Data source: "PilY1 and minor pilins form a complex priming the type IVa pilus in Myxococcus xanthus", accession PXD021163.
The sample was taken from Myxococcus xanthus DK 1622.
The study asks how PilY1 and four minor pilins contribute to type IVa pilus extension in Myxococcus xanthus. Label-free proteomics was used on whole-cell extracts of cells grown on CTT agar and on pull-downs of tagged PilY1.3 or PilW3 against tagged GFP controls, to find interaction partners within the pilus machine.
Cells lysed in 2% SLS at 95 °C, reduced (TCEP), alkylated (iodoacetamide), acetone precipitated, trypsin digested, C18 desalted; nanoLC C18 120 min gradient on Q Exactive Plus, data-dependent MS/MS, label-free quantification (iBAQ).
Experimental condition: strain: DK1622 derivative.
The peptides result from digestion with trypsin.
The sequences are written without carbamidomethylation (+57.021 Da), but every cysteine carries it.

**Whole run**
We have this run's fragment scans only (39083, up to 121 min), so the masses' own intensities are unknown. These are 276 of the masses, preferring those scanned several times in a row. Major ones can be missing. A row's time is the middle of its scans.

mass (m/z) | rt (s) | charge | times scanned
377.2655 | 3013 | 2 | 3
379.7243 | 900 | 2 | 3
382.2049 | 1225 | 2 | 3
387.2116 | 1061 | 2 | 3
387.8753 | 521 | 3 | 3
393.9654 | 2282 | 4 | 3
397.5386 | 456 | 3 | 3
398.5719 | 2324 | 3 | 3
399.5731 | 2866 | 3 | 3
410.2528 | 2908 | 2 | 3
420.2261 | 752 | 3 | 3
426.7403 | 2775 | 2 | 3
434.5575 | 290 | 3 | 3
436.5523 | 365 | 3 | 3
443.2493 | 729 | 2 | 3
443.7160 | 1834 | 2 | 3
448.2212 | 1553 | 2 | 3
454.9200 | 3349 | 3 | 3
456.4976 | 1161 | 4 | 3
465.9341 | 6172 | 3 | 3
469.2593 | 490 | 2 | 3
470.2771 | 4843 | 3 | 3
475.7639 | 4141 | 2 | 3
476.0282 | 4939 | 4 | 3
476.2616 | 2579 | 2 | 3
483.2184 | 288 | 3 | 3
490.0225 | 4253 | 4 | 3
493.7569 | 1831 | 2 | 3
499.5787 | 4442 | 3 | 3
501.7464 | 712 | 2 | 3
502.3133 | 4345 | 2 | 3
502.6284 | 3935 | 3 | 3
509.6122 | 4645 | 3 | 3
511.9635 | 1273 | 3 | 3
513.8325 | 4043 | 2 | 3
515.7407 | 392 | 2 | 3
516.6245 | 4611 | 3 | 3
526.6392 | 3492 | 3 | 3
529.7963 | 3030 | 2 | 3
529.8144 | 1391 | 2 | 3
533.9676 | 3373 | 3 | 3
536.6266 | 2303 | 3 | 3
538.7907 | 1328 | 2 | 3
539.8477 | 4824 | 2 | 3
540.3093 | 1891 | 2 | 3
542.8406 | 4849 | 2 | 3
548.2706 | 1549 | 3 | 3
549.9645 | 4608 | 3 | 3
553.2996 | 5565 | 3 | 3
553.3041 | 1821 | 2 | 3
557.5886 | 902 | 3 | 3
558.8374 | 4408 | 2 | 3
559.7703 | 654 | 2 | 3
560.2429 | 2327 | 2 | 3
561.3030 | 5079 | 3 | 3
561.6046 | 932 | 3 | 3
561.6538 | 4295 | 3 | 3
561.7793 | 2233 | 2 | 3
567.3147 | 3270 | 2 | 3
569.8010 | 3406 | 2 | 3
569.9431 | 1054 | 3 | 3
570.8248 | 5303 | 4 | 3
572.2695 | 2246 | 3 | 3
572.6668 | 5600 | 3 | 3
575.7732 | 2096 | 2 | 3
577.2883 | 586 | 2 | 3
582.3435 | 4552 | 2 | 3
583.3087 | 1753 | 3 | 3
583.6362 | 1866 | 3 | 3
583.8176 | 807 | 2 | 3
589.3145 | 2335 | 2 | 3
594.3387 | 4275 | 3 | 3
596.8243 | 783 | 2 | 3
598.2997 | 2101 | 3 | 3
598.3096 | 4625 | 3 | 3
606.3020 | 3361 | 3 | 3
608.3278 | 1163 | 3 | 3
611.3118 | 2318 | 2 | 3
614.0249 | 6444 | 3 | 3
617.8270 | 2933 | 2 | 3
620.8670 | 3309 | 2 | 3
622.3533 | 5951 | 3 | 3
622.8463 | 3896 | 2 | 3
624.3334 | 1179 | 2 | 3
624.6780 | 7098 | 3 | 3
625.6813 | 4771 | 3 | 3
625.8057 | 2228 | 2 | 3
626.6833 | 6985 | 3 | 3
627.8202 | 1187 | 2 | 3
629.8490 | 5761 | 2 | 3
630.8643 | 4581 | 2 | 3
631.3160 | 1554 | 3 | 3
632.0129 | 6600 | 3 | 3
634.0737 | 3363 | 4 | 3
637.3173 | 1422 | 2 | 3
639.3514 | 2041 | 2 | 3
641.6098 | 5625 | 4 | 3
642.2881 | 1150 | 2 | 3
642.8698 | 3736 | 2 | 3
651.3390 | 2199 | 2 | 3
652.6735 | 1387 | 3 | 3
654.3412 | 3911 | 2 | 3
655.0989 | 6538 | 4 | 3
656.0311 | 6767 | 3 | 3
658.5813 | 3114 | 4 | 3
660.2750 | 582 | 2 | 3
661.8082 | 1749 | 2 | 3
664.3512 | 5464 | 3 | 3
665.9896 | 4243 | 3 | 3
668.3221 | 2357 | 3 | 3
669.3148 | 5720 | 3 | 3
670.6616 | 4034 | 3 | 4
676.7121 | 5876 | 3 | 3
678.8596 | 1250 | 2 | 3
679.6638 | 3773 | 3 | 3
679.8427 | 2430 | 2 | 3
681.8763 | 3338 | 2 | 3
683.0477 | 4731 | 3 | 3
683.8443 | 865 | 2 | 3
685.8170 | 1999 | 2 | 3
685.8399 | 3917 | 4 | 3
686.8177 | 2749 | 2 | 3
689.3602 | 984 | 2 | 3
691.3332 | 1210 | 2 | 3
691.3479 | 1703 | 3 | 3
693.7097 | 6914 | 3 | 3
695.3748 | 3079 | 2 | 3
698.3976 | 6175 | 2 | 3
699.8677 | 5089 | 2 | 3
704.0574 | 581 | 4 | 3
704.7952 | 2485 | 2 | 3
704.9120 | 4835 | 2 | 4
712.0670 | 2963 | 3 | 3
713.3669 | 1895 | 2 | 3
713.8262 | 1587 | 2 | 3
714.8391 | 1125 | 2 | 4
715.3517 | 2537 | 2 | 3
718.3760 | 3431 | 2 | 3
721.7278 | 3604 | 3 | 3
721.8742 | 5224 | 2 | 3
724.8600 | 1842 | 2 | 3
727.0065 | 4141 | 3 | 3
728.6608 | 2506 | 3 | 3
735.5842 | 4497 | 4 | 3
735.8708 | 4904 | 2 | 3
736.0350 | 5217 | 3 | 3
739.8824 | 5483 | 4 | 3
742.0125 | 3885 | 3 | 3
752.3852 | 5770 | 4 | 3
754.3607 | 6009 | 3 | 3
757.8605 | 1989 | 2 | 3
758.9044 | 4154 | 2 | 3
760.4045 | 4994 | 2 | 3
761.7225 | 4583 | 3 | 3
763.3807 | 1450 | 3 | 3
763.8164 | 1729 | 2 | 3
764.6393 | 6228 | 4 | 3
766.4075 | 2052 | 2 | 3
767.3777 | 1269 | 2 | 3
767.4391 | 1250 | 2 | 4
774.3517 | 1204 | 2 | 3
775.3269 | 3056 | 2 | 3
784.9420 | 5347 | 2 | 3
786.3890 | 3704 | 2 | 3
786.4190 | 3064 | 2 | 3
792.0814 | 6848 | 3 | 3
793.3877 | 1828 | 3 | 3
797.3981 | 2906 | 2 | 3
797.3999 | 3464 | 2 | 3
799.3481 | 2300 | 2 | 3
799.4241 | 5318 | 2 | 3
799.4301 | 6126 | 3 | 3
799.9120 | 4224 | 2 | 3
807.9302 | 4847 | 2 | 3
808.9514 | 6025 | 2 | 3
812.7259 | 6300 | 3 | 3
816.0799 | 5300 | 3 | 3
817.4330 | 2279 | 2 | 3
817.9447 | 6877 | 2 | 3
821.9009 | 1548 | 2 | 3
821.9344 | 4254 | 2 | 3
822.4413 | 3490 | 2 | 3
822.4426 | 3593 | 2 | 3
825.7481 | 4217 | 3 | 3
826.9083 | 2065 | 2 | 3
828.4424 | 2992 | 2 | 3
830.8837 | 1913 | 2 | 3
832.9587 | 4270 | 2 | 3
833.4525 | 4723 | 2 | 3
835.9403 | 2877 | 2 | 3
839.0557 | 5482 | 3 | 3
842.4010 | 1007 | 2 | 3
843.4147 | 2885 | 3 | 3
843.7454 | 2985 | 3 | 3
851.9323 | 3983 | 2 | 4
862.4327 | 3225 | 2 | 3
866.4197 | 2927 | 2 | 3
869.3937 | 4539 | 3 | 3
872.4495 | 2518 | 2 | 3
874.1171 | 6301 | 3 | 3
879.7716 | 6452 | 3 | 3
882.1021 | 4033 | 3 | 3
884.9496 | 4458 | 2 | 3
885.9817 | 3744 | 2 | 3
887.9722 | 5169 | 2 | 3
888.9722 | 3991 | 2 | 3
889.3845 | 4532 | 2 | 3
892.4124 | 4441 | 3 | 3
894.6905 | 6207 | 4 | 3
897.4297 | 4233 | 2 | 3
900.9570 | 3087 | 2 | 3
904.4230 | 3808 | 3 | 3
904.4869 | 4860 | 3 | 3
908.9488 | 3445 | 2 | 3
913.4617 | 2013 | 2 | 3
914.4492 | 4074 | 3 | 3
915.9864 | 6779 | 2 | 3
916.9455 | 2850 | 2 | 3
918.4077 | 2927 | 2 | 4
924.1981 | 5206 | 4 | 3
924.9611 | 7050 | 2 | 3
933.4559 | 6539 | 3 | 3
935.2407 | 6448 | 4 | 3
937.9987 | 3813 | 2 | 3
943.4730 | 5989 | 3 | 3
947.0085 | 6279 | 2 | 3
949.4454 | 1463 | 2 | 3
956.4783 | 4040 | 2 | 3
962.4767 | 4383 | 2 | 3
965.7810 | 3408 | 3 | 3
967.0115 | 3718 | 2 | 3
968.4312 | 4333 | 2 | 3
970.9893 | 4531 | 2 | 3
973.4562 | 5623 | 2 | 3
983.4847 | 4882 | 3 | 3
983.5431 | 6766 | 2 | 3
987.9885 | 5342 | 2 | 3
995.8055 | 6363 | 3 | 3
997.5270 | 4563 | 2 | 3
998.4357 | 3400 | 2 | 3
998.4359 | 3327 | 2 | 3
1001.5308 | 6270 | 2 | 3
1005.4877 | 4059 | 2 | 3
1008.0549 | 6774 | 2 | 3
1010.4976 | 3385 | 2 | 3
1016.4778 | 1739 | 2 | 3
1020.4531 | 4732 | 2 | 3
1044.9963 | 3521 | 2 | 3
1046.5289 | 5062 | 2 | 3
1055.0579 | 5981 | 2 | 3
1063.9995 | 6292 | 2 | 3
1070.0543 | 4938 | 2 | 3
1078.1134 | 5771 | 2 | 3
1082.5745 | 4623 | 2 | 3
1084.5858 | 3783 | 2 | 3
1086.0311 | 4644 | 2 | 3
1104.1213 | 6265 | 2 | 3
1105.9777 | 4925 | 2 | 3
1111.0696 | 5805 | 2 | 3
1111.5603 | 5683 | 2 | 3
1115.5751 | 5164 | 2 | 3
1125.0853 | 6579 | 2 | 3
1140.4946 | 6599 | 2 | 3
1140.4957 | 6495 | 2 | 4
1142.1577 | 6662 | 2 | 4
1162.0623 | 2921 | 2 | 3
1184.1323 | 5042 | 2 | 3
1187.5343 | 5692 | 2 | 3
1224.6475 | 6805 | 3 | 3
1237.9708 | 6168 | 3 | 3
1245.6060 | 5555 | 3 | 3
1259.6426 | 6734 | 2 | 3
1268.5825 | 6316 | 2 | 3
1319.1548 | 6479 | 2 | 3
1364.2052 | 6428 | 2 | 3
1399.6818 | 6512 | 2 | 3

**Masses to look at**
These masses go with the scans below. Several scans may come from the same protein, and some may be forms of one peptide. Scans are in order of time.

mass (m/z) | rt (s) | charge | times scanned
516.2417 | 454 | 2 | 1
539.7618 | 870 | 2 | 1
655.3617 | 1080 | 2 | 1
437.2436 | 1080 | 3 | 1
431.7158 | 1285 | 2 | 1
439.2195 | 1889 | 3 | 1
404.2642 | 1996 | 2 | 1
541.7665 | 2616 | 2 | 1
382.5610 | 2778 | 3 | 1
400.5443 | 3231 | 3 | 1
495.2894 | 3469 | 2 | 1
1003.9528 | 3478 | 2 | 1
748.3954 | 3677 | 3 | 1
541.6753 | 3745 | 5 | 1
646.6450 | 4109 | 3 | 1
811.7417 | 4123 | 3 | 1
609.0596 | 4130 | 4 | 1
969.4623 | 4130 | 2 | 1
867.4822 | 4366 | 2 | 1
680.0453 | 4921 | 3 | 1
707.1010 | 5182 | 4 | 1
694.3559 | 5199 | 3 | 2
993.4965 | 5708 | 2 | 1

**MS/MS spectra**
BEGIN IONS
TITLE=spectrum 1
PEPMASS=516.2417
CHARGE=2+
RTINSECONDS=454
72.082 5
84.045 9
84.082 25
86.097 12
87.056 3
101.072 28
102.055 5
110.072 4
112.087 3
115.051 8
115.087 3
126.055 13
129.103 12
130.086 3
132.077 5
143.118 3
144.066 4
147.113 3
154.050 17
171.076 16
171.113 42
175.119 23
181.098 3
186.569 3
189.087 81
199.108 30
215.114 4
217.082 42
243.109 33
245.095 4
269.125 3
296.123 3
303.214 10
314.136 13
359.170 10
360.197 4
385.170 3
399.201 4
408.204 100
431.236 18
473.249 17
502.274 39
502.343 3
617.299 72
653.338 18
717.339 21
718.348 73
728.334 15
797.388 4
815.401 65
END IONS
Best hit: SEPTDAANAR (confidence 99%)
From: Polyketide synthase (MXAN_4297, Q1D4F1)
What each peak is: 84.045 = imm(E-H2O), 87.056 = imm(N), 102.055 = imm(E), 112.087 = imm(R-NH3), 171.113 = internal-PT-CO, 175.119 = y1, 181.098 = internal-PT-H2O, 189.087 = a2, 199.108 = internal-PT, 217.082 = b2, 296.123 = b3-H2O, 314.136 = b3, 360.197 = y3, 385.170 = internal-PTDA, 399.201 = y8-H2O++, 408.204 = y8++, 431.236 = y4, 502.274 = y5, 617.299 = y6, 718.348 = y7, 797.388 = y8-H2O, 815.401 = y8

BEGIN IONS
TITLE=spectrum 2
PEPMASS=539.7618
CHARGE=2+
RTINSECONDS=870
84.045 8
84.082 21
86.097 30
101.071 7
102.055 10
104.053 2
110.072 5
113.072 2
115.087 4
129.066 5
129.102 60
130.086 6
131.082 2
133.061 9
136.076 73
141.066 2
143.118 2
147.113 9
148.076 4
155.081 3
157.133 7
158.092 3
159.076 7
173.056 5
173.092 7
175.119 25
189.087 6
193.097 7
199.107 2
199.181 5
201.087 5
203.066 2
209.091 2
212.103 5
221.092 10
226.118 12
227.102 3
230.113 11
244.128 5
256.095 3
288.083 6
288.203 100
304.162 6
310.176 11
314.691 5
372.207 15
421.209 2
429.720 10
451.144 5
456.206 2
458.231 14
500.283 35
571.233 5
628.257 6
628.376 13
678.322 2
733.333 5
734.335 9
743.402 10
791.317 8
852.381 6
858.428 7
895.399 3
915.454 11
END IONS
Best hit: YGN[+0.9840]DKPDLR (confidence 99%)
From: Aspartate--tRNA(Asp/Asn) ligase (aspS, Q1D3C3)
What each peak is: 84.082 = imm(K-NH3), 86.097 = imm(L/I), 136.076 = imm(Y), 158.092 = y1-NH3, 173.056 = internal-GN[+0.9840], 175.119 = y1, 193.097 = a2, 221.092 = b2, 244.128 = internal-DK, 288.083 = internal-GN[+0.9840]D, 288.203 = y2, 314.691 = y5++, 372.207 = y6++, 421.209 = y7-NH3++, 429.720 = y7++, 451.144 = b4, 456.206 = internal-N[+0.9840]DKP, 458.231 = y8++, 500.283 = y4, 628.376 = y5, 743.402 = y6, 791.317 = b7, 858.428 = y7, 915.454 = y8

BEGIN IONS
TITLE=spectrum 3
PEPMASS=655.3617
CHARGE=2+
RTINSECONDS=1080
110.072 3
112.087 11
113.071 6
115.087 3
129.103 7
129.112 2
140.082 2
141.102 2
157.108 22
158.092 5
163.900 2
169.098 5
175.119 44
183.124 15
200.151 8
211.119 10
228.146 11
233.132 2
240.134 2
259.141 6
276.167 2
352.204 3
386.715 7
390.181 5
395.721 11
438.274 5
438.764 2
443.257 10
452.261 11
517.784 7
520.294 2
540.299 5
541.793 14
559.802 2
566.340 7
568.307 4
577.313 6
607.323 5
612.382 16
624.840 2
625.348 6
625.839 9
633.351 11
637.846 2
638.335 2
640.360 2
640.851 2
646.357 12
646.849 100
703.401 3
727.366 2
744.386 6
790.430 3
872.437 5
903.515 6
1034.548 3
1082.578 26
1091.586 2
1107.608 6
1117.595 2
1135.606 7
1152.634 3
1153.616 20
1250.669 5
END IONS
Best hit: RAPLQHSLMTR (confidence 99%)
From: Aspartate--tRNA(Asp/Asn) ligase (aspS, Q1D3C3)
What each peak is: 110.072 = imm(H), 112.087 = imm(R-NH3), 129.112 = a1, 141.102 = internal-AP-CO, 157.108 = y1-H2O, 158.092 = y1-NH3, 169.098 = internal-AP, 175.119 = y1, 200.151 = a2, 211.119 = b2-NH3, 228.146 = b2, 259.141 = y2-NH3, 276.167 = y2, 352.204 = b6++, 386.715 = b7-H2O++, 390.181 = y3-NH3, 395.721 = b7++, 443.257 = b8-H2O++, 452.261 = b8++, 517.784 = b9++, 520.294 = y4, 541.793 = y9++, 566.340 = b5, 568.307 = b10++, 577.313 = y10++, 607.323 = y5, 646.357 = parent-H2O++, 646.849 = parent-NH3++, 703.401 = b6, 744.386 = y6, 790.430 = b7, 872.437 = y7, 903.515 = b8, 1034.548 = b9, 1082.578 = y9, 1107.608 = a10, 1117.595 = b10-H2O, 1135.606 = b10, 1153.616 = y10

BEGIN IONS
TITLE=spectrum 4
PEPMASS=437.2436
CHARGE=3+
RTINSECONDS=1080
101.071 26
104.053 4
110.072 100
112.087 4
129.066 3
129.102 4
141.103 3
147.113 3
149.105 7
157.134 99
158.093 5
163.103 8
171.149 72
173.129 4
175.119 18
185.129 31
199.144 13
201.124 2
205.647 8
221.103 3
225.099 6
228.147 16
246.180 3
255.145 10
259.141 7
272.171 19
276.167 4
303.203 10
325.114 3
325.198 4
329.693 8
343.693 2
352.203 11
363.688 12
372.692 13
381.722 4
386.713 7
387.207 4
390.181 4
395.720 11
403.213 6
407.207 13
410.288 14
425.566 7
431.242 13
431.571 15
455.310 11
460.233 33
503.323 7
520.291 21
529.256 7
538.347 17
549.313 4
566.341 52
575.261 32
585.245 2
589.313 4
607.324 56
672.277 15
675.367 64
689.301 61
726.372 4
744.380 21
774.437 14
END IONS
The same neutral mass as scan 3, at another charge and at about the same time. Recurring here: scan 3's b5, b6++, b7++, y1, y2, y4, y5 and y6.
Best hit: RAPLQHSLMTR (confidence 99%)
From: Aspartate--tRNA(Asp/Asn) ligase (aspS, Q1D3C3)
What each peak is: 101.071 = imm(Q), 104.053 = imm(M), 110.072 = imm(H), 112.087 = imm(R-NH3), 158.093 = y1-NH3, 163.103 = b3++, 173.129 = internal-SL-CO, 175.119 = y1, 201.124 = internal-SL, 225.099 = internal-HS, 228.147 = b2, 259.141 = y2-NH3, 276.167 = y2, 325.198 = b3, 343.693 = b6-NH3++, 352.203 = b6++, 363.688 = y6-H2O++, 372.692 = y6++, 386.713 = b7-H2O++, 387.207 = b7-NH3++, 390.181 = y3-NH3, 395.720 = b7++, 407.207 = y3, 431.242 = parent-H2O+++, 431.571 = parent-NH3+++, 520.291 = y4, 538.347 = a5, 549.313 = b5-NH3, 566.341 = b5, 589.313 = y5-H2O, 607.324 = y5, 726.372 = y6-H2O, 744.380 = y6
Likely interfering peptide: ALNDGMPR, 2+, precursor 437.22. Ions: 185.129 = b2, 272.171 = y2, 403.213 = y3, 460.233 = y4, 575.261 = y5, 689.301 = y6

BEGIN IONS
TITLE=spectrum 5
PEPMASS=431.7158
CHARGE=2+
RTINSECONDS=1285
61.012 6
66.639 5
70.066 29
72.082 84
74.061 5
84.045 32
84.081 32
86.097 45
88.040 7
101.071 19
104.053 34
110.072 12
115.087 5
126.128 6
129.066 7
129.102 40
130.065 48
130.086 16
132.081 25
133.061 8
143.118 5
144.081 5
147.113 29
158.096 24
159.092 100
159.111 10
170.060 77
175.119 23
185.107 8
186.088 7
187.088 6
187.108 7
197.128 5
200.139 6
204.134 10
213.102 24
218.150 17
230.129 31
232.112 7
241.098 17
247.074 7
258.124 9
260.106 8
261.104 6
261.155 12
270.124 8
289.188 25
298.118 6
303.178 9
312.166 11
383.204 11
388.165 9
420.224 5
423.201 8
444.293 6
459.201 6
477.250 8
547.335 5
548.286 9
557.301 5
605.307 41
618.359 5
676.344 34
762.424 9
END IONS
Best hit: WAGAGMAAK (confidence 99%)
From: Polyketide synthase (MXAN_4297, Q1D4F1)
What each peak is: 84.081 = imm(K-NH3), 104.053 = imm(M), 129.102 = y1-H2O, 130.086 = y1-NH3, 147.113 = y1, 159.092 = imm(W), 186.088 = internal-GAG, 200.139 = y2-H2O, 218.150 = y2, 230.129 = a2, 258.124 = b2, 260.106 = internal-AGM, 289.188 = y3, 420.224 = y4, 423.201 = parent-NH3++, 477.250 = y5, 548.286 = y6, 605.307 = y7, 676.344 = y8

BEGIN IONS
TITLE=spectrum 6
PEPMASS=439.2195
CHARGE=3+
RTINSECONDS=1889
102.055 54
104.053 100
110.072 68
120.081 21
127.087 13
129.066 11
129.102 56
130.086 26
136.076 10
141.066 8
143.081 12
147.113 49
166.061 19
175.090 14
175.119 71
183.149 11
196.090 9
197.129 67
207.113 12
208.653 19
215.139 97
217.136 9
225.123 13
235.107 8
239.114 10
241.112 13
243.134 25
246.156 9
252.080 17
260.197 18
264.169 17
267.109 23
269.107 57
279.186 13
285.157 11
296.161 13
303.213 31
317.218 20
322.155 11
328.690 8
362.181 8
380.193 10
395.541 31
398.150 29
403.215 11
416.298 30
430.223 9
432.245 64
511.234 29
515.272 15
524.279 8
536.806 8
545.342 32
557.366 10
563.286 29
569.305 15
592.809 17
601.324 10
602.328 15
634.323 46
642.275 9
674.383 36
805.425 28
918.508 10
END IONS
Best hit: MHELMEELKR (confidence 90%)
From: Polyketide synthase (MXAN_4297, Q1D4F1)
What each peak is: 102.055 = imm(E), 104.053 = imm(M), 110.072 = imm(H), 175.119 = y1, 208.653 = y3++, 239.114 = internal-HE-CO, 241.112 = a2, 264.169 = y4-H2O++, 267.109 = internal-HE, 269.107 = b2, 303.213 = y2, 328.690 = y5-H2O++, 362.181 = internal-HEL-H2O, 380.193 = internal-HEL, 395.541 = y9+++, 398.150 = b3, 403.215 = y6++, 416.298 = y3, 511.234 = b4, 515.272 = y8-H2O++, 524.279 = y8++, 545.342 = y4, 592.809 = y9++, 642.275 = b5, 674.383 = y5, 805.425 = y6, 918.508 = y7
Likely interfering peptide: ELAMDGIK, 2+, precursor 438.73. Ions: 147.113 = y1, 243.134 = b2, 260.197 = y2, 317.218 = y3, 432.245 = y4, 563.286 = y5, 634.323 = y6

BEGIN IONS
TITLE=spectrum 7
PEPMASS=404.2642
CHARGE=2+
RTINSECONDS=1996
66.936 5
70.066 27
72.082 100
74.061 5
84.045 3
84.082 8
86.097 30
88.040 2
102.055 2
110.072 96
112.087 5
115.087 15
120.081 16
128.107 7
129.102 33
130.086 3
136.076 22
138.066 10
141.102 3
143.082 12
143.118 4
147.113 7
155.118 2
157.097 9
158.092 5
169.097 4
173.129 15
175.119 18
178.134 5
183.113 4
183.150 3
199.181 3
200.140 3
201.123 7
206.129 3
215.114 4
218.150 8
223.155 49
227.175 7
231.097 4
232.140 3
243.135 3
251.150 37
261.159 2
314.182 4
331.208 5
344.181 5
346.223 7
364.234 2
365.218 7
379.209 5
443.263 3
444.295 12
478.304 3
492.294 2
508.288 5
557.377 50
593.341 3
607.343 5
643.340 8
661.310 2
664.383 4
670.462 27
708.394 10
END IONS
Best hit: HLLLVGR (confidence 99%)
From: Polyketide synthase (MXAN_4297, Q1D4F1)
What each peak is: 72.082 = imm(V), 86.097 = imm(L/I), 110.072 = imm(H), 112.087 = imm(R-NH3), 129.102 = internal-VG-CO, 157.097 = internal-VG, 158.092 = y1-NH3, 175.119 = y1, 199.181 = internal-LL-CO, 215.114 = y2-NH3, 223.155 = a2, 227.175 = internal-LL, 232.140 = y2, 251.150 = b2, 314.182 = y3-NH3, 331.208 = y3, 346.223 = b3-H2O, 364.234 = b3, 444.295 = y4, 557.377 = y5, 670.462 = y6

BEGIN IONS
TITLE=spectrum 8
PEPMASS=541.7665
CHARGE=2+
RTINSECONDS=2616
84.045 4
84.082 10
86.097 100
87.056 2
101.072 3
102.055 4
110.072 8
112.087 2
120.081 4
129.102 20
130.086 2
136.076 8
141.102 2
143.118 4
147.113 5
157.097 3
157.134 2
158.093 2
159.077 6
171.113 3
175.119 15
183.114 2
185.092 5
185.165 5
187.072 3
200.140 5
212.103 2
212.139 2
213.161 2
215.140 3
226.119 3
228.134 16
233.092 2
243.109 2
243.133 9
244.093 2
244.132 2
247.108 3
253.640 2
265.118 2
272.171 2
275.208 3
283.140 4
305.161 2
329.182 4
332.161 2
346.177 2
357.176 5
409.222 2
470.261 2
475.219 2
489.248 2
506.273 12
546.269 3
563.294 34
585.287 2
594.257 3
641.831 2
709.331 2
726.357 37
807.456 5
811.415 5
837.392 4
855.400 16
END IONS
Best hit: GGLEYGPSFR (confidence 99%)
From: Polyketide synthase (MXAN_4297, Q1D4F1)
What each peak is: 84.045 = imm(E-H2O), 86.097 = imm(L/I), 87.056 = a2, 102.055 = imm(E), 112.087 = imm(R-NH3), 120.081 = imm(F), 136.076 = imm(Y), 143.118 = internal-GL-CO, 157.097 = internal-PS-CO, 158.093 = y1-NH3, 171.113 = internal-GL, 175.119 = y1, 185.092 = internal-PS, 200.140 = a3, 215.140 = internal-LE-CO, 228.134 = b3, 243.133 = internal-LE, 305.161 = y2-NH3, 329.182 = a4, 332.161 = internal-PSF, 357.176 = b4, 409.222 = y3, 489.248 = y4-NH3, 506.273 = y4, 546.269 = y5-NH3, 563.294 = y5, 709.331 = y6-NH3, 726.357 = y6, 837.392 = y7-H2O, 855.400 = y7

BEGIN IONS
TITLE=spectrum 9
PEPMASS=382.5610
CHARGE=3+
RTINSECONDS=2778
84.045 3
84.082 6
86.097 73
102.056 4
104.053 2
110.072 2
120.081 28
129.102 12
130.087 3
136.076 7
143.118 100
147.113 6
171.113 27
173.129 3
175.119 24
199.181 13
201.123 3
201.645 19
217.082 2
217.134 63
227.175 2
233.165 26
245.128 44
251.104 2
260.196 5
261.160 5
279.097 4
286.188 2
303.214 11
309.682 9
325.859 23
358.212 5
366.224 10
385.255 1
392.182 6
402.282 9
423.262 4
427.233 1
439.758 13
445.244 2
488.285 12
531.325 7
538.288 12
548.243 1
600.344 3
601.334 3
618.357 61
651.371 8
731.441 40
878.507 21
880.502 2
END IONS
Best hit: AVPFISEVKR (confidence 99%)
From: Aspartate--tRNA(Asp/Asn) ligase (aspS, Q1D3C3)
What each peak is: 84.045 = imm(E-H2O), 84.082 = imm(K-NH3), 86.097 = imm(L/I), 102.056 = imm(E), 120.081 = imm(F), 143.118 = a2, 171.113 = b2, 173.129 = internal-IS-CO, 175.119 = y1, 201.123 = internal-IS, 201.645 = y3++, 217.082 = internal-SE, 217.134 = internal-PF-CO, 233.165 = internal-FI-CO, 245.128 = internal-PF, 261.160 = internal-FI, 286.188 = y2-NH3, 303.214 = y2, 309.682 = y5++, 325.859 = y8+++, 358.212 = internal-PFI, 366.224 = y6++, 385.255 = y3-NH3, 402.282 = y3, 439.758 = y7++, 445.244 = internal-PFIS, 488.285 = y8++, 531.325 = y4, 600.344 = y5-H2O, 601.334 = y5-NH3, 618.357 = y5, 731.441 = y6, 878.507 = y7

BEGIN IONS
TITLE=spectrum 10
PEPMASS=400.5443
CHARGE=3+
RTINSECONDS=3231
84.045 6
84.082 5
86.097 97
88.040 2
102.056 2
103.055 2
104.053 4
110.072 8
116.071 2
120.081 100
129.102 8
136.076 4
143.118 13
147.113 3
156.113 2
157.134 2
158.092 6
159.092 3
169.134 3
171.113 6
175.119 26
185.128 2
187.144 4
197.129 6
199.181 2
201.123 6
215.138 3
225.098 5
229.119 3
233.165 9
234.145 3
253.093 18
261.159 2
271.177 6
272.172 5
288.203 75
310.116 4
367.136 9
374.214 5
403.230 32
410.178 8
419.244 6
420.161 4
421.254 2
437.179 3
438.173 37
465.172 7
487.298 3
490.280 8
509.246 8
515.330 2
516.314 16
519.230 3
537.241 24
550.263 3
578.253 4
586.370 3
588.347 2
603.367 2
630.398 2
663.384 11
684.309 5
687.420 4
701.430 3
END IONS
Best hit: DHGGAVFIDLR (confidence 99%)
From: Aspartate--tRNA(Asp/Asn) ligase (aspS, Q1D3C3)
What each peak is: 86.097 = imm(L/I), 88.040 = a1, 110.072 = imm(H), 120.081 = imm(F), 143.118 = internal-AV-CO, 158.092 = y1-NH3, 171.113 = internal-AV, 175.119 = y1, 201.123 = internal-ID-CO, 225.098 = a2, 229.119 = internal-ID, 233.165 = internal-FI-CO, 253.093 = b2, 261.159 = internal-FI, 271.177 = y2-NH3, 288.203 = y2, 310.116 = b3, 367.136 = b4, 403.230 = y3, 410.178 = a5, 420.161 = b5-H2O, 438.173 = b5, 509.246 = a6, 516.314 = y4, 519.230 = b6-H2O, 537.241 = b6, 663.384 = y5, 684.309 = b7

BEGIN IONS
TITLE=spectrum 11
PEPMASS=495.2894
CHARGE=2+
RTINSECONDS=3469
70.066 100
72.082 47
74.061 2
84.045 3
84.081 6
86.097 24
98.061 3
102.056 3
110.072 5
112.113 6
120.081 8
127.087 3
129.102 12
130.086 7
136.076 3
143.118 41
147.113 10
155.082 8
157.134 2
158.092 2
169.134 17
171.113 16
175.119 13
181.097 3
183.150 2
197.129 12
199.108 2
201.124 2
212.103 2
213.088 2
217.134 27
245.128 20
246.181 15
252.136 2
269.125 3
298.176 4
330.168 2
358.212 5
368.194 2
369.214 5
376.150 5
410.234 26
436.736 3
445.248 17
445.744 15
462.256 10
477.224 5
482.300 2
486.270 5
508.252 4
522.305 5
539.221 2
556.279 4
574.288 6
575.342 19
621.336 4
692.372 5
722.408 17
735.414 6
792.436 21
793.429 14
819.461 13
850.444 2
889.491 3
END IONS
Against scan 9, the neutral mass is about 156.10 Da lighter. Shared peaks include that scan's b2. Shifted by that mass: scan 9's y2 to 147.113 (y1 here), y3 to 246.181 (y2 here), y5 to 462.256 (y4 here), y6 to 575.342 (y5 here), y7 to 722.408 (y6 here).
Best hit: AVPFISEVK (confidence 99%)
From: Aspartate--tRNA(Asp/Asn) ligase (aspS, Q1D3C3)
What each peak is: 70.066 = imm(P), 72.082 = imm(V), 84.045 = imm(E-H2O), 84.081 = imm(K-NH3), 86.097 = imm(L/I), 102.056 = imm(E), 120.081 = imm(F), 129.102 = y1-H2O, 130.086 = y1-NH3, 143.118 = a2, 147.113 = y1, 169.134 = internal-VP-CO, 171.113 = b2, 197.129 = internal-VP, 201.124 = internal-IS, 217.134 = internal-PF-CO, 245.128 = internal-PF, 246.181 = y2, 330.168 = internal-ISE, 358.212 = internal-PFI, 410.234 = y7++, 462.256 = y4, 574.288 = internal-PFISE, 575.342 = y5, 722.408 = y6, 819.461 = y7

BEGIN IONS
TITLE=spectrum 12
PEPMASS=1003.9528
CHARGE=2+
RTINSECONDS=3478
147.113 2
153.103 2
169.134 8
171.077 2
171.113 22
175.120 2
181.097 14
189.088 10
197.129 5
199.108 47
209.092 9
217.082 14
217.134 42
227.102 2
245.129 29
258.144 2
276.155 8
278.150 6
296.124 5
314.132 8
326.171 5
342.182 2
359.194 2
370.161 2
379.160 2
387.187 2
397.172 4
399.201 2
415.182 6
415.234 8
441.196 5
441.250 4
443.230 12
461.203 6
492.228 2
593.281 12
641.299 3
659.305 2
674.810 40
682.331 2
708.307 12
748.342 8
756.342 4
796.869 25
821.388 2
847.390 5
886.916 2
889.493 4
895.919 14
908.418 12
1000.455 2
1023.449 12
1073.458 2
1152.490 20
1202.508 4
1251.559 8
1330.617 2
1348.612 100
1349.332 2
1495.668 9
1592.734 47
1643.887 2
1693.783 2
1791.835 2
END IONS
Best hit: SEPTPFPVEDSIDTSEEK (confidence 90%)
From: Aspartate--tRNA(Asp/Asn) ligase (aspS, Q1D3C3)
What each peak is: 147.113 = y1, 169.134 = internal-PV-CO, 171.113 = internal-PT-CO, 181.097 = internal-PT-H2O, 189.088 = a2, 197.129 = internal-PV, 199.108 = internal-PT, 209.092 = internal-EP-H2O, 217.082 = b2, 217.134 = internal-PF-CO, 227.102 = internal-EP, 245.129 = internal-PF, 258.144 = y2-H2O, 276.155 = y2, 296.124 = b3-H2O, 314.132 = b3, 326.171 = internal-PVE, 342.182 = internal-PFP, 387.187 = y3-H2O, 397.172 = b4-H2O, 415.182 = b4, 441.196 = internal-PVED, 441.250 = internal-PFPV, 443.230 = internal-PTPF, 492.228 = y4, 593.281 = y5, 641.299 = b6-H2O, 659.305 = b6, 674.810 = y12++, 708.307 = y6, 748.342 = y13++, 796.869 = y14++, 821.388 = y7, 847.390 = y15++, 886.916 = y16-H2O++, 895.919 = y16++, 908.418 = y8, 1023.449 = y9, 1152.490 = y10, 1251.559 = y11, 1348.612 = y12, 1495.668 = y13, 1592.734 = y14, 1693.783 = y15

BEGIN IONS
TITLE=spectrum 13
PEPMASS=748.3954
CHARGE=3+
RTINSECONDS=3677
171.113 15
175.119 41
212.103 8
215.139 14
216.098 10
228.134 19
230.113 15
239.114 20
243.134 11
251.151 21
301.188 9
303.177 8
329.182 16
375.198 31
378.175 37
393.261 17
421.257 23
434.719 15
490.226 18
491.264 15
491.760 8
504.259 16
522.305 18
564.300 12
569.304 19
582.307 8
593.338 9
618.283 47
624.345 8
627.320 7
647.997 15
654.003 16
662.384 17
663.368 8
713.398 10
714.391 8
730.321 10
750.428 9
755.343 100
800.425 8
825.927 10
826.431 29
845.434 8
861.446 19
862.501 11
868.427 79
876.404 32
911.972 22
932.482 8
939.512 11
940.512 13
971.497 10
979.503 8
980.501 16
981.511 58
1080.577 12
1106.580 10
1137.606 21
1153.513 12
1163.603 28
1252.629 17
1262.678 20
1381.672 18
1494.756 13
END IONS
Best hit: GIIHTAGVLEDGVILHQDAER (confidence 99%)
From: Polyketide synthase (MXAN_4297, Q1D4F1)
What each peak is: 171.113 = b2, 175.119 = y1, 212.103 = internal-TAG-H2O, 215.139 = internal-LE-CO, 228.134 = internal-AGV, 230.113 = internal-TAG, 239.114 = internal-HT, 243.134 = internal-LE, 251.151 = internal-IH, 329.182 = internal-TAGV, 375.198 = y3, 378.175 = y6++, 393.261 = a4, 421.257 = b4, 434.719 = y7++, 490.226 = y4, 491.264 = y8++, 522.305 = b5, 569.304 = y10++, 582.307 = b12++, 593.338 = b6, 618.283 = y5, 654.003 = y18+++, 755.343 = y6, 825.927 = y15++, 861.446 = y16++, 868.427 = y7, 911.972 = y17++, 971.497 = y18-H2O++, 980.501 = y18++, 981.511 = y8, 1080.577 = y9, 1106.580 = b11, 1137.606 = y10, 1163.603 = b12, 1252.629 = y11, 1262.678 = b13, 1381.672 = y12, 1494.756 = y13

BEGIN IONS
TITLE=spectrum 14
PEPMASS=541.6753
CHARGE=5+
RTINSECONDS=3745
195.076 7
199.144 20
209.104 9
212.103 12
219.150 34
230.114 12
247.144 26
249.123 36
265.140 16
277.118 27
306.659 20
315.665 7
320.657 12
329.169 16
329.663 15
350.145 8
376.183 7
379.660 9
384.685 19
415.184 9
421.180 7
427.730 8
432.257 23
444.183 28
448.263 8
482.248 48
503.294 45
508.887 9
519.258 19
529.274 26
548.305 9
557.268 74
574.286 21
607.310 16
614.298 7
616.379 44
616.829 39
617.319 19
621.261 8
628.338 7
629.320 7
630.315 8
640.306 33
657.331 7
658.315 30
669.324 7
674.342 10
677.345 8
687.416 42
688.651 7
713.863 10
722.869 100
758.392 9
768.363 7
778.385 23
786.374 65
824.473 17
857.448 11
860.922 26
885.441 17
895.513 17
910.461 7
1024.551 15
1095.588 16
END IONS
Best hit: DRDGLTQVVFEPDHAEAHALAGSLR (confidence 99%)
From: Aspartate--tRNA(Asp/Asn) ligase (aspS, Q1D3C3)
What each peak is: 199.144 = internal-VV, 209.104 = internal-HA, 212.103 = internal-TQ-H2O, 219.150 = internal-VF-CO, 230.114 = internal-TQ, 247.144 = internal-VF, 249.123 = internal-FE-CO, 277.118 = internal-FE, 320.657 = b6-H2O++, 329.663 = b6++, 350.145 = internal-PDH, 384.685 = b7-H2O++, 421.180 = internal-PDHA, 432.257 = y4, 444.183 = b4, 448.263 = y9++, 482.248 = y14+++, 503.294 = y5, 529.274 = a5, 548.305 = y11++, 557.268 = b5, 574.286 = y16+++, 607.310 = y17+++, 616.379 = y6, 616.829 = y12++, 621.261 = internal-PDHAEA, 640.306 = b6-H2O, 658.315 = b6, 674.342 = y13++, 687.416 = y7, 713.863 = y14-H2O++, 722.869 = y14++, 768.363 = b7-H2O, 778.385 = y15-H2O++, 786.374 = b7, 824.473 = y8, 857.448 = a8, 860.922 = y16++, 885.441 = b8, 895.513 = y9, 910.461 = y17++, 1024.551 = y10, 1095.588 = y11

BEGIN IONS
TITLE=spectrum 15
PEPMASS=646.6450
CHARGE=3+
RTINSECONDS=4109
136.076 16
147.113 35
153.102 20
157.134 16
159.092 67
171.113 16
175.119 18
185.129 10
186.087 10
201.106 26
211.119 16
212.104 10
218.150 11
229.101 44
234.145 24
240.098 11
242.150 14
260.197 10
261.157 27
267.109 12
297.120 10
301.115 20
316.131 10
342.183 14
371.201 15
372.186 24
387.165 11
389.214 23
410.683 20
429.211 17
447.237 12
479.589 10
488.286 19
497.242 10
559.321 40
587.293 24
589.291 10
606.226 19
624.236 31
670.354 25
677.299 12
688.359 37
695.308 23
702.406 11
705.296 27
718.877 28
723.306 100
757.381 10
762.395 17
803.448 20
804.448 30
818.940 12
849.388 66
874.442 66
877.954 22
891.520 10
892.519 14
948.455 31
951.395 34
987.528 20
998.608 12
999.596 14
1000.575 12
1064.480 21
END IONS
Best hit: EHGEGGGVPMIWEAVQNK (confidence 99%)
From: Aspartate--tRNA(Asp/Asn) ligase (aspS, Q1D3C3)
What each peak is: 147.113 = y1, 159.092 = imm(W), 171.113 = internal-AV, 201.106 = internal-PM-CO, 229.101 = internal-PM, 261.157 = y2, 267.109 = b2, 301.115 = internal-GEGG, 316.131 = internal-WE, 342.183 = internal-PMI, 371.201 = y3-H2O, 372.186 = y3-NH3, 387.165 = internal-WEA, 389.214 = y3, 410.683 = b9++, 429.211 = y7-NH3++, 488.286 = y4, 559.321 = y5, 606.226 = b7-H2O, 624.236 = b7, 670.354 = y6-H2O, 688.359 = y6, 695.308 = a8, 705.296 = b8-H2O, 723.306 = b8, 874.442 = y7, 951.395 = b10, 987.528 = y8, 1064.480 = b11

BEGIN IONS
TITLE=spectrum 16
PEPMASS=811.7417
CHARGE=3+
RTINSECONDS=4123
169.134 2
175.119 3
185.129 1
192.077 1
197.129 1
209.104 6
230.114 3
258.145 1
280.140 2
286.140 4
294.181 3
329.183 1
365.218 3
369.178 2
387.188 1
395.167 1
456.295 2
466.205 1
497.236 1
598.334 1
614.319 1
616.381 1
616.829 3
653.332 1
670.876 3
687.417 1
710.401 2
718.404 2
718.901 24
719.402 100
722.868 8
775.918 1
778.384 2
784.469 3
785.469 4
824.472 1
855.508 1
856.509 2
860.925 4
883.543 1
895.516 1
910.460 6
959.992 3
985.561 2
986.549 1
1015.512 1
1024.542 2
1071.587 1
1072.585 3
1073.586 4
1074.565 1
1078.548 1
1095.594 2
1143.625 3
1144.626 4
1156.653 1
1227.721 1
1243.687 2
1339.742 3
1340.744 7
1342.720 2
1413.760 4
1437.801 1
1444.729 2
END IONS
Compared with scan 14, the neutral mass is about 271.14 Da lighter. The peaks in common include scan 14's y7, y8, y9, y11, y12++, y14++, y16++ and y17++. Moved by the same mass: scan 14's b5 to 286.140 (b3 here), b6 to 387.188 (b4 here), b8 to 614.319 (b6 here).
Best hit: DGLTQVVFEPDHAEAHALAGSLR (confidence 99%)
From: Aspartate--tRNA(Asp/Asn) ligase (aspS, Q1D3C3)
What each peak is: 175.119 = y1, 258.145 = a3, 280.140 = internal-AHA, 286.140 = b3, 329.183 = internal-TQV, 369.178 = b4-H2O, 387.188 = b4, 497.236 = b5-H2O, 614.319 = b6, 616.381 = y6, 616.829 = y12++, 687.417 = y7, 722.868 = y14++, 778.384 = y15-H2O++, 824.472 = y8, 860.925 = y16++, 895.516 = y9, 910.460 = y17++, 959.992 = y18++, 1015.512 = y19-NH3++, 1095.594 = y11, 1444.729 = y14

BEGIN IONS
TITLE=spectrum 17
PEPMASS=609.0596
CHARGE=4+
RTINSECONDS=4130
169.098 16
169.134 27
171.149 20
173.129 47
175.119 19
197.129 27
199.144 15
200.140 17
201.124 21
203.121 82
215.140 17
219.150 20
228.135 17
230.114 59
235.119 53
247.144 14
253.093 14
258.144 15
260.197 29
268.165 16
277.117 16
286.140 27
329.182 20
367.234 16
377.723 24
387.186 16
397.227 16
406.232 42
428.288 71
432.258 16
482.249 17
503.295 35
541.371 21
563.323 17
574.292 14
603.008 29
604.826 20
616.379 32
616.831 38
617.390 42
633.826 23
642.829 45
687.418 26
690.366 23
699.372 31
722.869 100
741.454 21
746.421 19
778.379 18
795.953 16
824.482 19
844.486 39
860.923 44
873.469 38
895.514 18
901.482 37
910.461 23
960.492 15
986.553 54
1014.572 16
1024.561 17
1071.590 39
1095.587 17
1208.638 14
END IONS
The same neutral mass as scan 16, in a different charge state and at about the same time. The peaks in common include scan 16's y7, y8, y9, y11, y12++, y14++, y16++ and y17++.
Best hit: DGLTQVVFEPDHAEAHALAGSLR (confidence 99%)
From: Aspartate--tRNA(Asp/Asn) ligase (aspS, Q1D3C3)
What each peak is: 175.119 = y1, 258.144 = a3, 286.140 = b3, 329.182 = internal-TQV, 387.186 = b4, 432.258 = y4, 482.249 = y14+++, 503.295 = y5, 574.292 = y16+++, 616.379 = y6, 616.831 = y12++, 687.418 = y7, 722.869 = y14++, 778.379 = y15-H2O++, 824.482 = y8, 860.923 = y16++, 895.514 = y9, 910.461 = y17++, 1024.561 = y10, 1095.587 = y11
Likely interfering peptide: HPVAVLHGLCAELPALK, 3+, precursor 609.01. Ions: 235.119 = b2, 260.197 = y2, 428.288 = y4, 541.371 = y5, 741.454 = y7, 901.482 = y8, 1014.572 = y9, 1071.590 = y10

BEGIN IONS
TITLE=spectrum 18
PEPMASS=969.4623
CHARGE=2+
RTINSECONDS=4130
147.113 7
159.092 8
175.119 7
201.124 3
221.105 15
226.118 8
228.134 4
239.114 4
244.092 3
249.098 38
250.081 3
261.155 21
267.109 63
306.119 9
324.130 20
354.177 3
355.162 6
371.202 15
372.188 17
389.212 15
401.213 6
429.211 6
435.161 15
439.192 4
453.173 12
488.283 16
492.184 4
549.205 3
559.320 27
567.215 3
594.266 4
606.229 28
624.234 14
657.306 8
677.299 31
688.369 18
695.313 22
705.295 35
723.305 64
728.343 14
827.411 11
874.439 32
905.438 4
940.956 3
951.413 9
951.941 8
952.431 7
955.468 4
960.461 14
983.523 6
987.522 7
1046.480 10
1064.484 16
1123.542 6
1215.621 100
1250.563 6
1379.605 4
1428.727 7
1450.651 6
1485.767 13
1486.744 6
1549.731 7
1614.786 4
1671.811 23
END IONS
Same neutral mass as scan 15, at another charge and at about the same time. The peaks in common include scan 15's y1, y2, y3, y4, y5, y6, y7 and y8.
Best hit: EHGEGGGVPMIWEAVQNK (confidence 99%)
From: Aspartate--tRNA(Asp/Asn) ligase (aspS, Q1D3C3)
What each peak is: 147.113 = y1, 159.092 = imm(W), 228.134 = internal-VQ, 239.114 = a2, 244.092 = internal-GEG, 249.098 = b2-H2O, 261.155 = y2, 267.109 = b2, 306.119 = b3-H2O, 324.130 = b3, 371.202 = y3-H2O, 372.188 = y3-NH3, 389.212 = y3, 429.211 = internal-IWE, 435.161 = b4-H2O, 453.173 = b4, 488.283 = y4, 492.184 = b5-H2O, 549.205 = b6-H2O, 559.320 = y5, 567.215 = b6, 606.229 = b7-H2O, 624.234 = b7, 657.306 = internal-PMIWE, 688.369 = y6, 695.313 = a8, 705.295 = b8-H2O, 723.305 = b8, 728.343 = internal-PMIWEA, 827.411 = y16-H2O++, 874.439 = y7, 960.461 = parent-H2O++, 987.522 = y8, 1046.480 = b11-H2O, 1064.484 = b11, 1215.621 = y10, 1250.563 = b12, 1379.605 = b13, 1428.727 = y13, 1450.651 = b14, 1614.786 = y15, 1671.811 = y16

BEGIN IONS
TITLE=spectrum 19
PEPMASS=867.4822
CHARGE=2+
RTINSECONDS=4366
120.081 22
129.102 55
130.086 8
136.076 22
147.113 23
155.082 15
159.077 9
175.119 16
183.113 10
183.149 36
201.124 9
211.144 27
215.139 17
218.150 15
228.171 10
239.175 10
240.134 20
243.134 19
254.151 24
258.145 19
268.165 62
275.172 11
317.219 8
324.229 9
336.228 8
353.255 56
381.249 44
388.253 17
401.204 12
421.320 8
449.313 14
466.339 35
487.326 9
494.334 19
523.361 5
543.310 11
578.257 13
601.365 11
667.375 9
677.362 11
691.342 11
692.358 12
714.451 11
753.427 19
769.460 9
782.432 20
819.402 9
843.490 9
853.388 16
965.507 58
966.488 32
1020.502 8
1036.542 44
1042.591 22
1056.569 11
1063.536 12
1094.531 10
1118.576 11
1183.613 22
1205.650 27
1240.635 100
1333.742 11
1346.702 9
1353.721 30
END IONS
Best hit: LGPLLGFAPDHEVLQK (confidence 99%)
From: Polyketide synthase (MXAN_4297, Q1D4F1)
What each peak is: 120.081 = imm(F), 129.102 = y1-H2O, 130.086 = y1-NH3, 147.113 = y1, 155.082 = internal-GP, 183.149 = internal-PL-CO, 211.144 = internal-PL, 258.145 = y2-NH3, 268.165 = b3, 275.172 = y2, 324.229 = internal-PLL, 353.255 = a4, 381.249 = b4, 388.253 = y3, 466.339 = a5, 487.326 = y4, 494.334 = b5, 578.257 = internal-PDHEV, 677.362 = y12++, 691.342 = internal-PDHEVL, 753.427 = y6, 769.460 = b8, 782.432 = y14++, 965.507 = y8, 1036.542 = y9, 1183.613 = y10, 1240.635 = y11, 1346.702 = b13, 1353.721 = y12

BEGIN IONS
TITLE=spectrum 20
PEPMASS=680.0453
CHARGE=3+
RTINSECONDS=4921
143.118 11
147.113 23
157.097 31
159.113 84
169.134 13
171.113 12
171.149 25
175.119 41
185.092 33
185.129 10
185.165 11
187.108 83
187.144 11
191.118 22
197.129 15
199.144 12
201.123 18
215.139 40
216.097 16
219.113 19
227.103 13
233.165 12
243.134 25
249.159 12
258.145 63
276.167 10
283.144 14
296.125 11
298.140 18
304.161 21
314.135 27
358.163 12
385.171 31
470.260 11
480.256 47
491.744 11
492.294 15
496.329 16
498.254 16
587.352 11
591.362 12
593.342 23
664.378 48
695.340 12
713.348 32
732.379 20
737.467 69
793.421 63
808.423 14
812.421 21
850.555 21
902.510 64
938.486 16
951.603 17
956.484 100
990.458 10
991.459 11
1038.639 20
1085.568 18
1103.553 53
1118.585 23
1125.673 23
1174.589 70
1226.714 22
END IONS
Best hit: SPEALSGAVTSSTLGALHLVK (confidence 99%)
From: Polyketide synthase (MXAN_4297, Q1D4F1)
What each peak is: 147.113 = y1, 157.097 = a2, 185.092 = b2, 216.097 = internal-SGA, 296.125 = b3-H2O, 298.140 = internal-PEA, 314.135 = b3, 385.171 = b4, 470.260 = a5, 496.329 = y4, 498.254 = b5, 695.340 = b8-H2O, 713.348 = b8, 737.467 = y7, 812.421 = b9, 850.555 = y8, 951.603 = y9, 1038.639 = y10, 1125.673 = y11, 1226.714 = y12
Likely interfering peptide: SVAFYEALGFTR, 2+, precursor 680.85. Ions: 175.119 = y1, 187.108 = b2, 258.145 = b3, 276.167 = y2, 480.256 = y4, 593.342 = y5, 664.378 = y6, 793.421 = y7, 956.484 = y8, 1103.553 = y9, 1174.589 = y10

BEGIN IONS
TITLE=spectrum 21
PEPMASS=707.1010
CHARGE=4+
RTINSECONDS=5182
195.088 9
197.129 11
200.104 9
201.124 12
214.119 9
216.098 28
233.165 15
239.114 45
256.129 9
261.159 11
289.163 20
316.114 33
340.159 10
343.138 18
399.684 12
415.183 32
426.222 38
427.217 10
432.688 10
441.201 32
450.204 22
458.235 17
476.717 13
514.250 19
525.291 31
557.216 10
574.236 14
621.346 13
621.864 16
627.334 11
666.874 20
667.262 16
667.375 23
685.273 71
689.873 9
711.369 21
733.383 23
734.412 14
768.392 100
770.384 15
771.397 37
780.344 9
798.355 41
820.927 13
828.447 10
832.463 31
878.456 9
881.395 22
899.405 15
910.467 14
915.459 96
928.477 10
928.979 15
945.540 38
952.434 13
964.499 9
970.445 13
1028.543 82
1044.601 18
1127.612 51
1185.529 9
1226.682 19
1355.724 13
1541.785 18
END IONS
Best hit: THTCGQLTATNVGEEVVLFGWVHNR (confidence 99%)
From: Aspartate--tRNA(Asp/Asn) ligase (aspS, Q1D3C3)
What each peak is: 214.119 = internal-NV, 216.098 = internal-TN, 233.165 = internal-LF-CO, 239.114 = b2, 261.159 = internal-LF, 289.163 = y2, 316.114 = internal-GEE, 340.159 = b3, 343.138 = b6++, 399.684 = b7++, 415.183 = internal-VGEE, 426.222 = y3, 441.201 = b8-H2O++, 450.204 = b8++, 458.235 = y7++, 476.717 = b9-H2O++, 525.291 = y4, 557.216 = b5, 667.262 = b6-H2O, 685.273 = b6, 711.369 = y5, 768.392 = y6, 771.397 = y13++, 780.344 = b7-H2O, 798.355 = b7, 820.927 = y14++, 881.395 = b8-H2O, 899.405 = b8, 915.459 = y7, 928.477 = y16++, 928.979 = y16++ isotope, 952.434 = b9-H2O, 970.445 = b9, 1028.543 = y8, 1127.612 = y9, 1185.529 = b11, 1226.682 = y10, 1355.724 = y11, 1541.785 = y13

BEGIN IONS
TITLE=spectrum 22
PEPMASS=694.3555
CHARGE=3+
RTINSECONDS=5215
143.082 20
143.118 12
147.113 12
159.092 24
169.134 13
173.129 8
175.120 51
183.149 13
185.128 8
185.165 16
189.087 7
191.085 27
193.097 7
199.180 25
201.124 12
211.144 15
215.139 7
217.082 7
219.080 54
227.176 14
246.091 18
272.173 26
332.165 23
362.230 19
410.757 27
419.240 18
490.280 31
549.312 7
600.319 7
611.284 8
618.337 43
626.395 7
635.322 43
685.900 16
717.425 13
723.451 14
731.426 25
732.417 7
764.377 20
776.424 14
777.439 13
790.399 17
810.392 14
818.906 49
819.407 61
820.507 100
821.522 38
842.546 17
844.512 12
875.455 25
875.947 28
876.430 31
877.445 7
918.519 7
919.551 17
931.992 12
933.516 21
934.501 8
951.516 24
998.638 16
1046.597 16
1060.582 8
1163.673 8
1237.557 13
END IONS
Best hit: MNPEHVALESELLQAFPR (confidence 99%)
From: Polyketide synthase (MXAN_4297, Q1D4F1)
What each peak is: 175.120 = y1, 246.091 = b2, 272.173 = y2, 419.240 = y3, 490.280 = y4, 618.337 = y5, 731.426 = y6, 844.512 = y7, 1060.582 = y9, 1237.557 = b11

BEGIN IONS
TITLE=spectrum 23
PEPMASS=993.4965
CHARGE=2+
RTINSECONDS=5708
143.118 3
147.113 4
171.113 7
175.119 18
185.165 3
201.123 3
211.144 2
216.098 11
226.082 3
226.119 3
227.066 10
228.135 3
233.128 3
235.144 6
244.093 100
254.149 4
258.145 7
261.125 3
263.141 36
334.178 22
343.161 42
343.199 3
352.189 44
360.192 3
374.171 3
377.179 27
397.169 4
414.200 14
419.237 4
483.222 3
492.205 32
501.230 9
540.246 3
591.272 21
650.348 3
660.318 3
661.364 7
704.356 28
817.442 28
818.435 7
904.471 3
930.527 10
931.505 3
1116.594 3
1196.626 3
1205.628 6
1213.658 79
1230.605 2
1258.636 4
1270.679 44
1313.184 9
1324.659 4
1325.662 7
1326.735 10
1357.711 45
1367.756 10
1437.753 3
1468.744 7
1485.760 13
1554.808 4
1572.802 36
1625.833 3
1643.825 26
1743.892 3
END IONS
Best hit: DQVASQSGPWLLLVDSDR (confidence 99%)
From: Polyketide synthase (MXAN_4297, Q1D4F1)
What each peak is: 175.119 = y1, 216.098 = a2, 226.082 = b2-H2O, 227.066 = b2-NH3, 228.135 = internal-QV, 244.093 = b2, 343.161 = b3, 377.179 = y3, 397.169 = b4-NH3, 414.200 = b4, 483.222 = b5-H2O, 492.205 = y4, 501.230 = b5, 591.272 = y5, 704.356 = y6, 817.442 = y7, 930.527 = y8, 1196.626 = y10-NH3, 1213.658 = y10, 1270.679 = y11, 1357.711 = y12, 1468.744 = y13-NH3, 1485.760 = y13, 1572.802 = y14, 1625.833 = y15-H2O, 1643.825 = y15
Likely interfering peptide: AVSTSDVLPQDIVIEFPR, 2+, precursor 993.53. Ions: 171.113 = b2, 258.145 = b3, 419.237 = y3, 660.318 = b7, 661.364 = y5, 1326.735 = y11

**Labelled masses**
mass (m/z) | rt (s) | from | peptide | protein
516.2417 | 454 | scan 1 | SEPTDAANAR | Polyketide synthase (Q1D4F1)
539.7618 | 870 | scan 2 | YGN[+0.9840]DKPDLR | aspS
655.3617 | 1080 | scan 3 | RAPLQHSLMTR | aspS
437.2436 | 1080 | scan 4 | RAPLQHSLMTR | aspS
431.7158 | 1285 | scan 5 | WAGAGMAAK | Polyketide synthase (Q1D4F1)
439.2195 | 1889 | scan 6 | MHELMEELKR | Polyketide synthase (Q1D4F1)
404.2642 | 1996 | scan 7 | HLLLVGR | Polyketide synthase (Q1D4F1)
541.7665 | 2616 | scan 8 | GGLEYGPSFR | Polyketide synthase (Q1D4F1)
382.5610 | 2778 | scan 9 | AVPFISEVKR | aspS
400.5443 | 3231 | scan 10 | DHGGAVFIDLR | aspS
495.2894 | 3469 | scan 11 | AVPFISEVK | aspS
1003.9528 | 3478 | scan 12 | SEPTPFPVEDSIDTSEEK | aspS
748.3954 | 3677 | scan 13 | GIIHTAGVLEDGVILHQDAER | Polyketide synthase (Q1D4F1)
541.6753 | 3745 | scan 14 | DRDGLTQVVFEPDHAEAHALAGSLR | aspS
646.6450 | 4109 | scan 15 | EHGEGGGVPMIWEAVQNK | aspS
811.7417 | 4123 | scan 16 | DGLTQVVFEPDHAEAHALAGSLR | aspS
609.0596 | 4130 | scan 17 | DGLTQVVFEPDHAEAHALAGSLR | aspS
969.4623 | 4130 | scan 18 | EHGEGGGVPMIWEAVQNK | aspS
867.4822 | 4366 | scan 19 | LGPLLGFAPDHEVLQK | Polyketide synthase (Q1D4F1)
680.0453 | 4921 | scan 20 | SPEALSGAVTSSTLGALHLVK | Polyketide synthase (Q1D4F1)
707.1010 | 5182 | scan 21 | THTCGQLTATNVGEEVVLFGWVHNR | aspS
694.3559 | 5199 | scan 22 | MNPEHVALESELLQAFPR | Polyketide synthase (Q1D4F1)
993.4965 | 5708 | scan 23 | DQVASQSGPWLLLVDSDR | Polyketide synthase (Q1D4F1)

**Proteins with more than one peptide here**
- Scans 1, 5, 6, 7, 8, 13, 19, 20, 22 and 23: 10 peptides of Polyketide synthase (MXAN_4297, Q1D4F1). These scans cover residues 1049-1066, 1080-1089, 1242-1259, 1325-1345, 1483-1499, 1539-1559, 1633-1641, 1713-1722 and 1740-1755 of its 1829 residues.
- Scans 2, 3, 4, 9, 10, 11, 12, 14, 15, 16, 17, 18 and 21: 10 peptides of Aspartate--tRNA(Asp/Asn) ligase (aspS, Q1D3C3). These scans cover residues 2-36, 38-73, 113-130, 141-151, 290-298 and 312-329 of its 606 residues.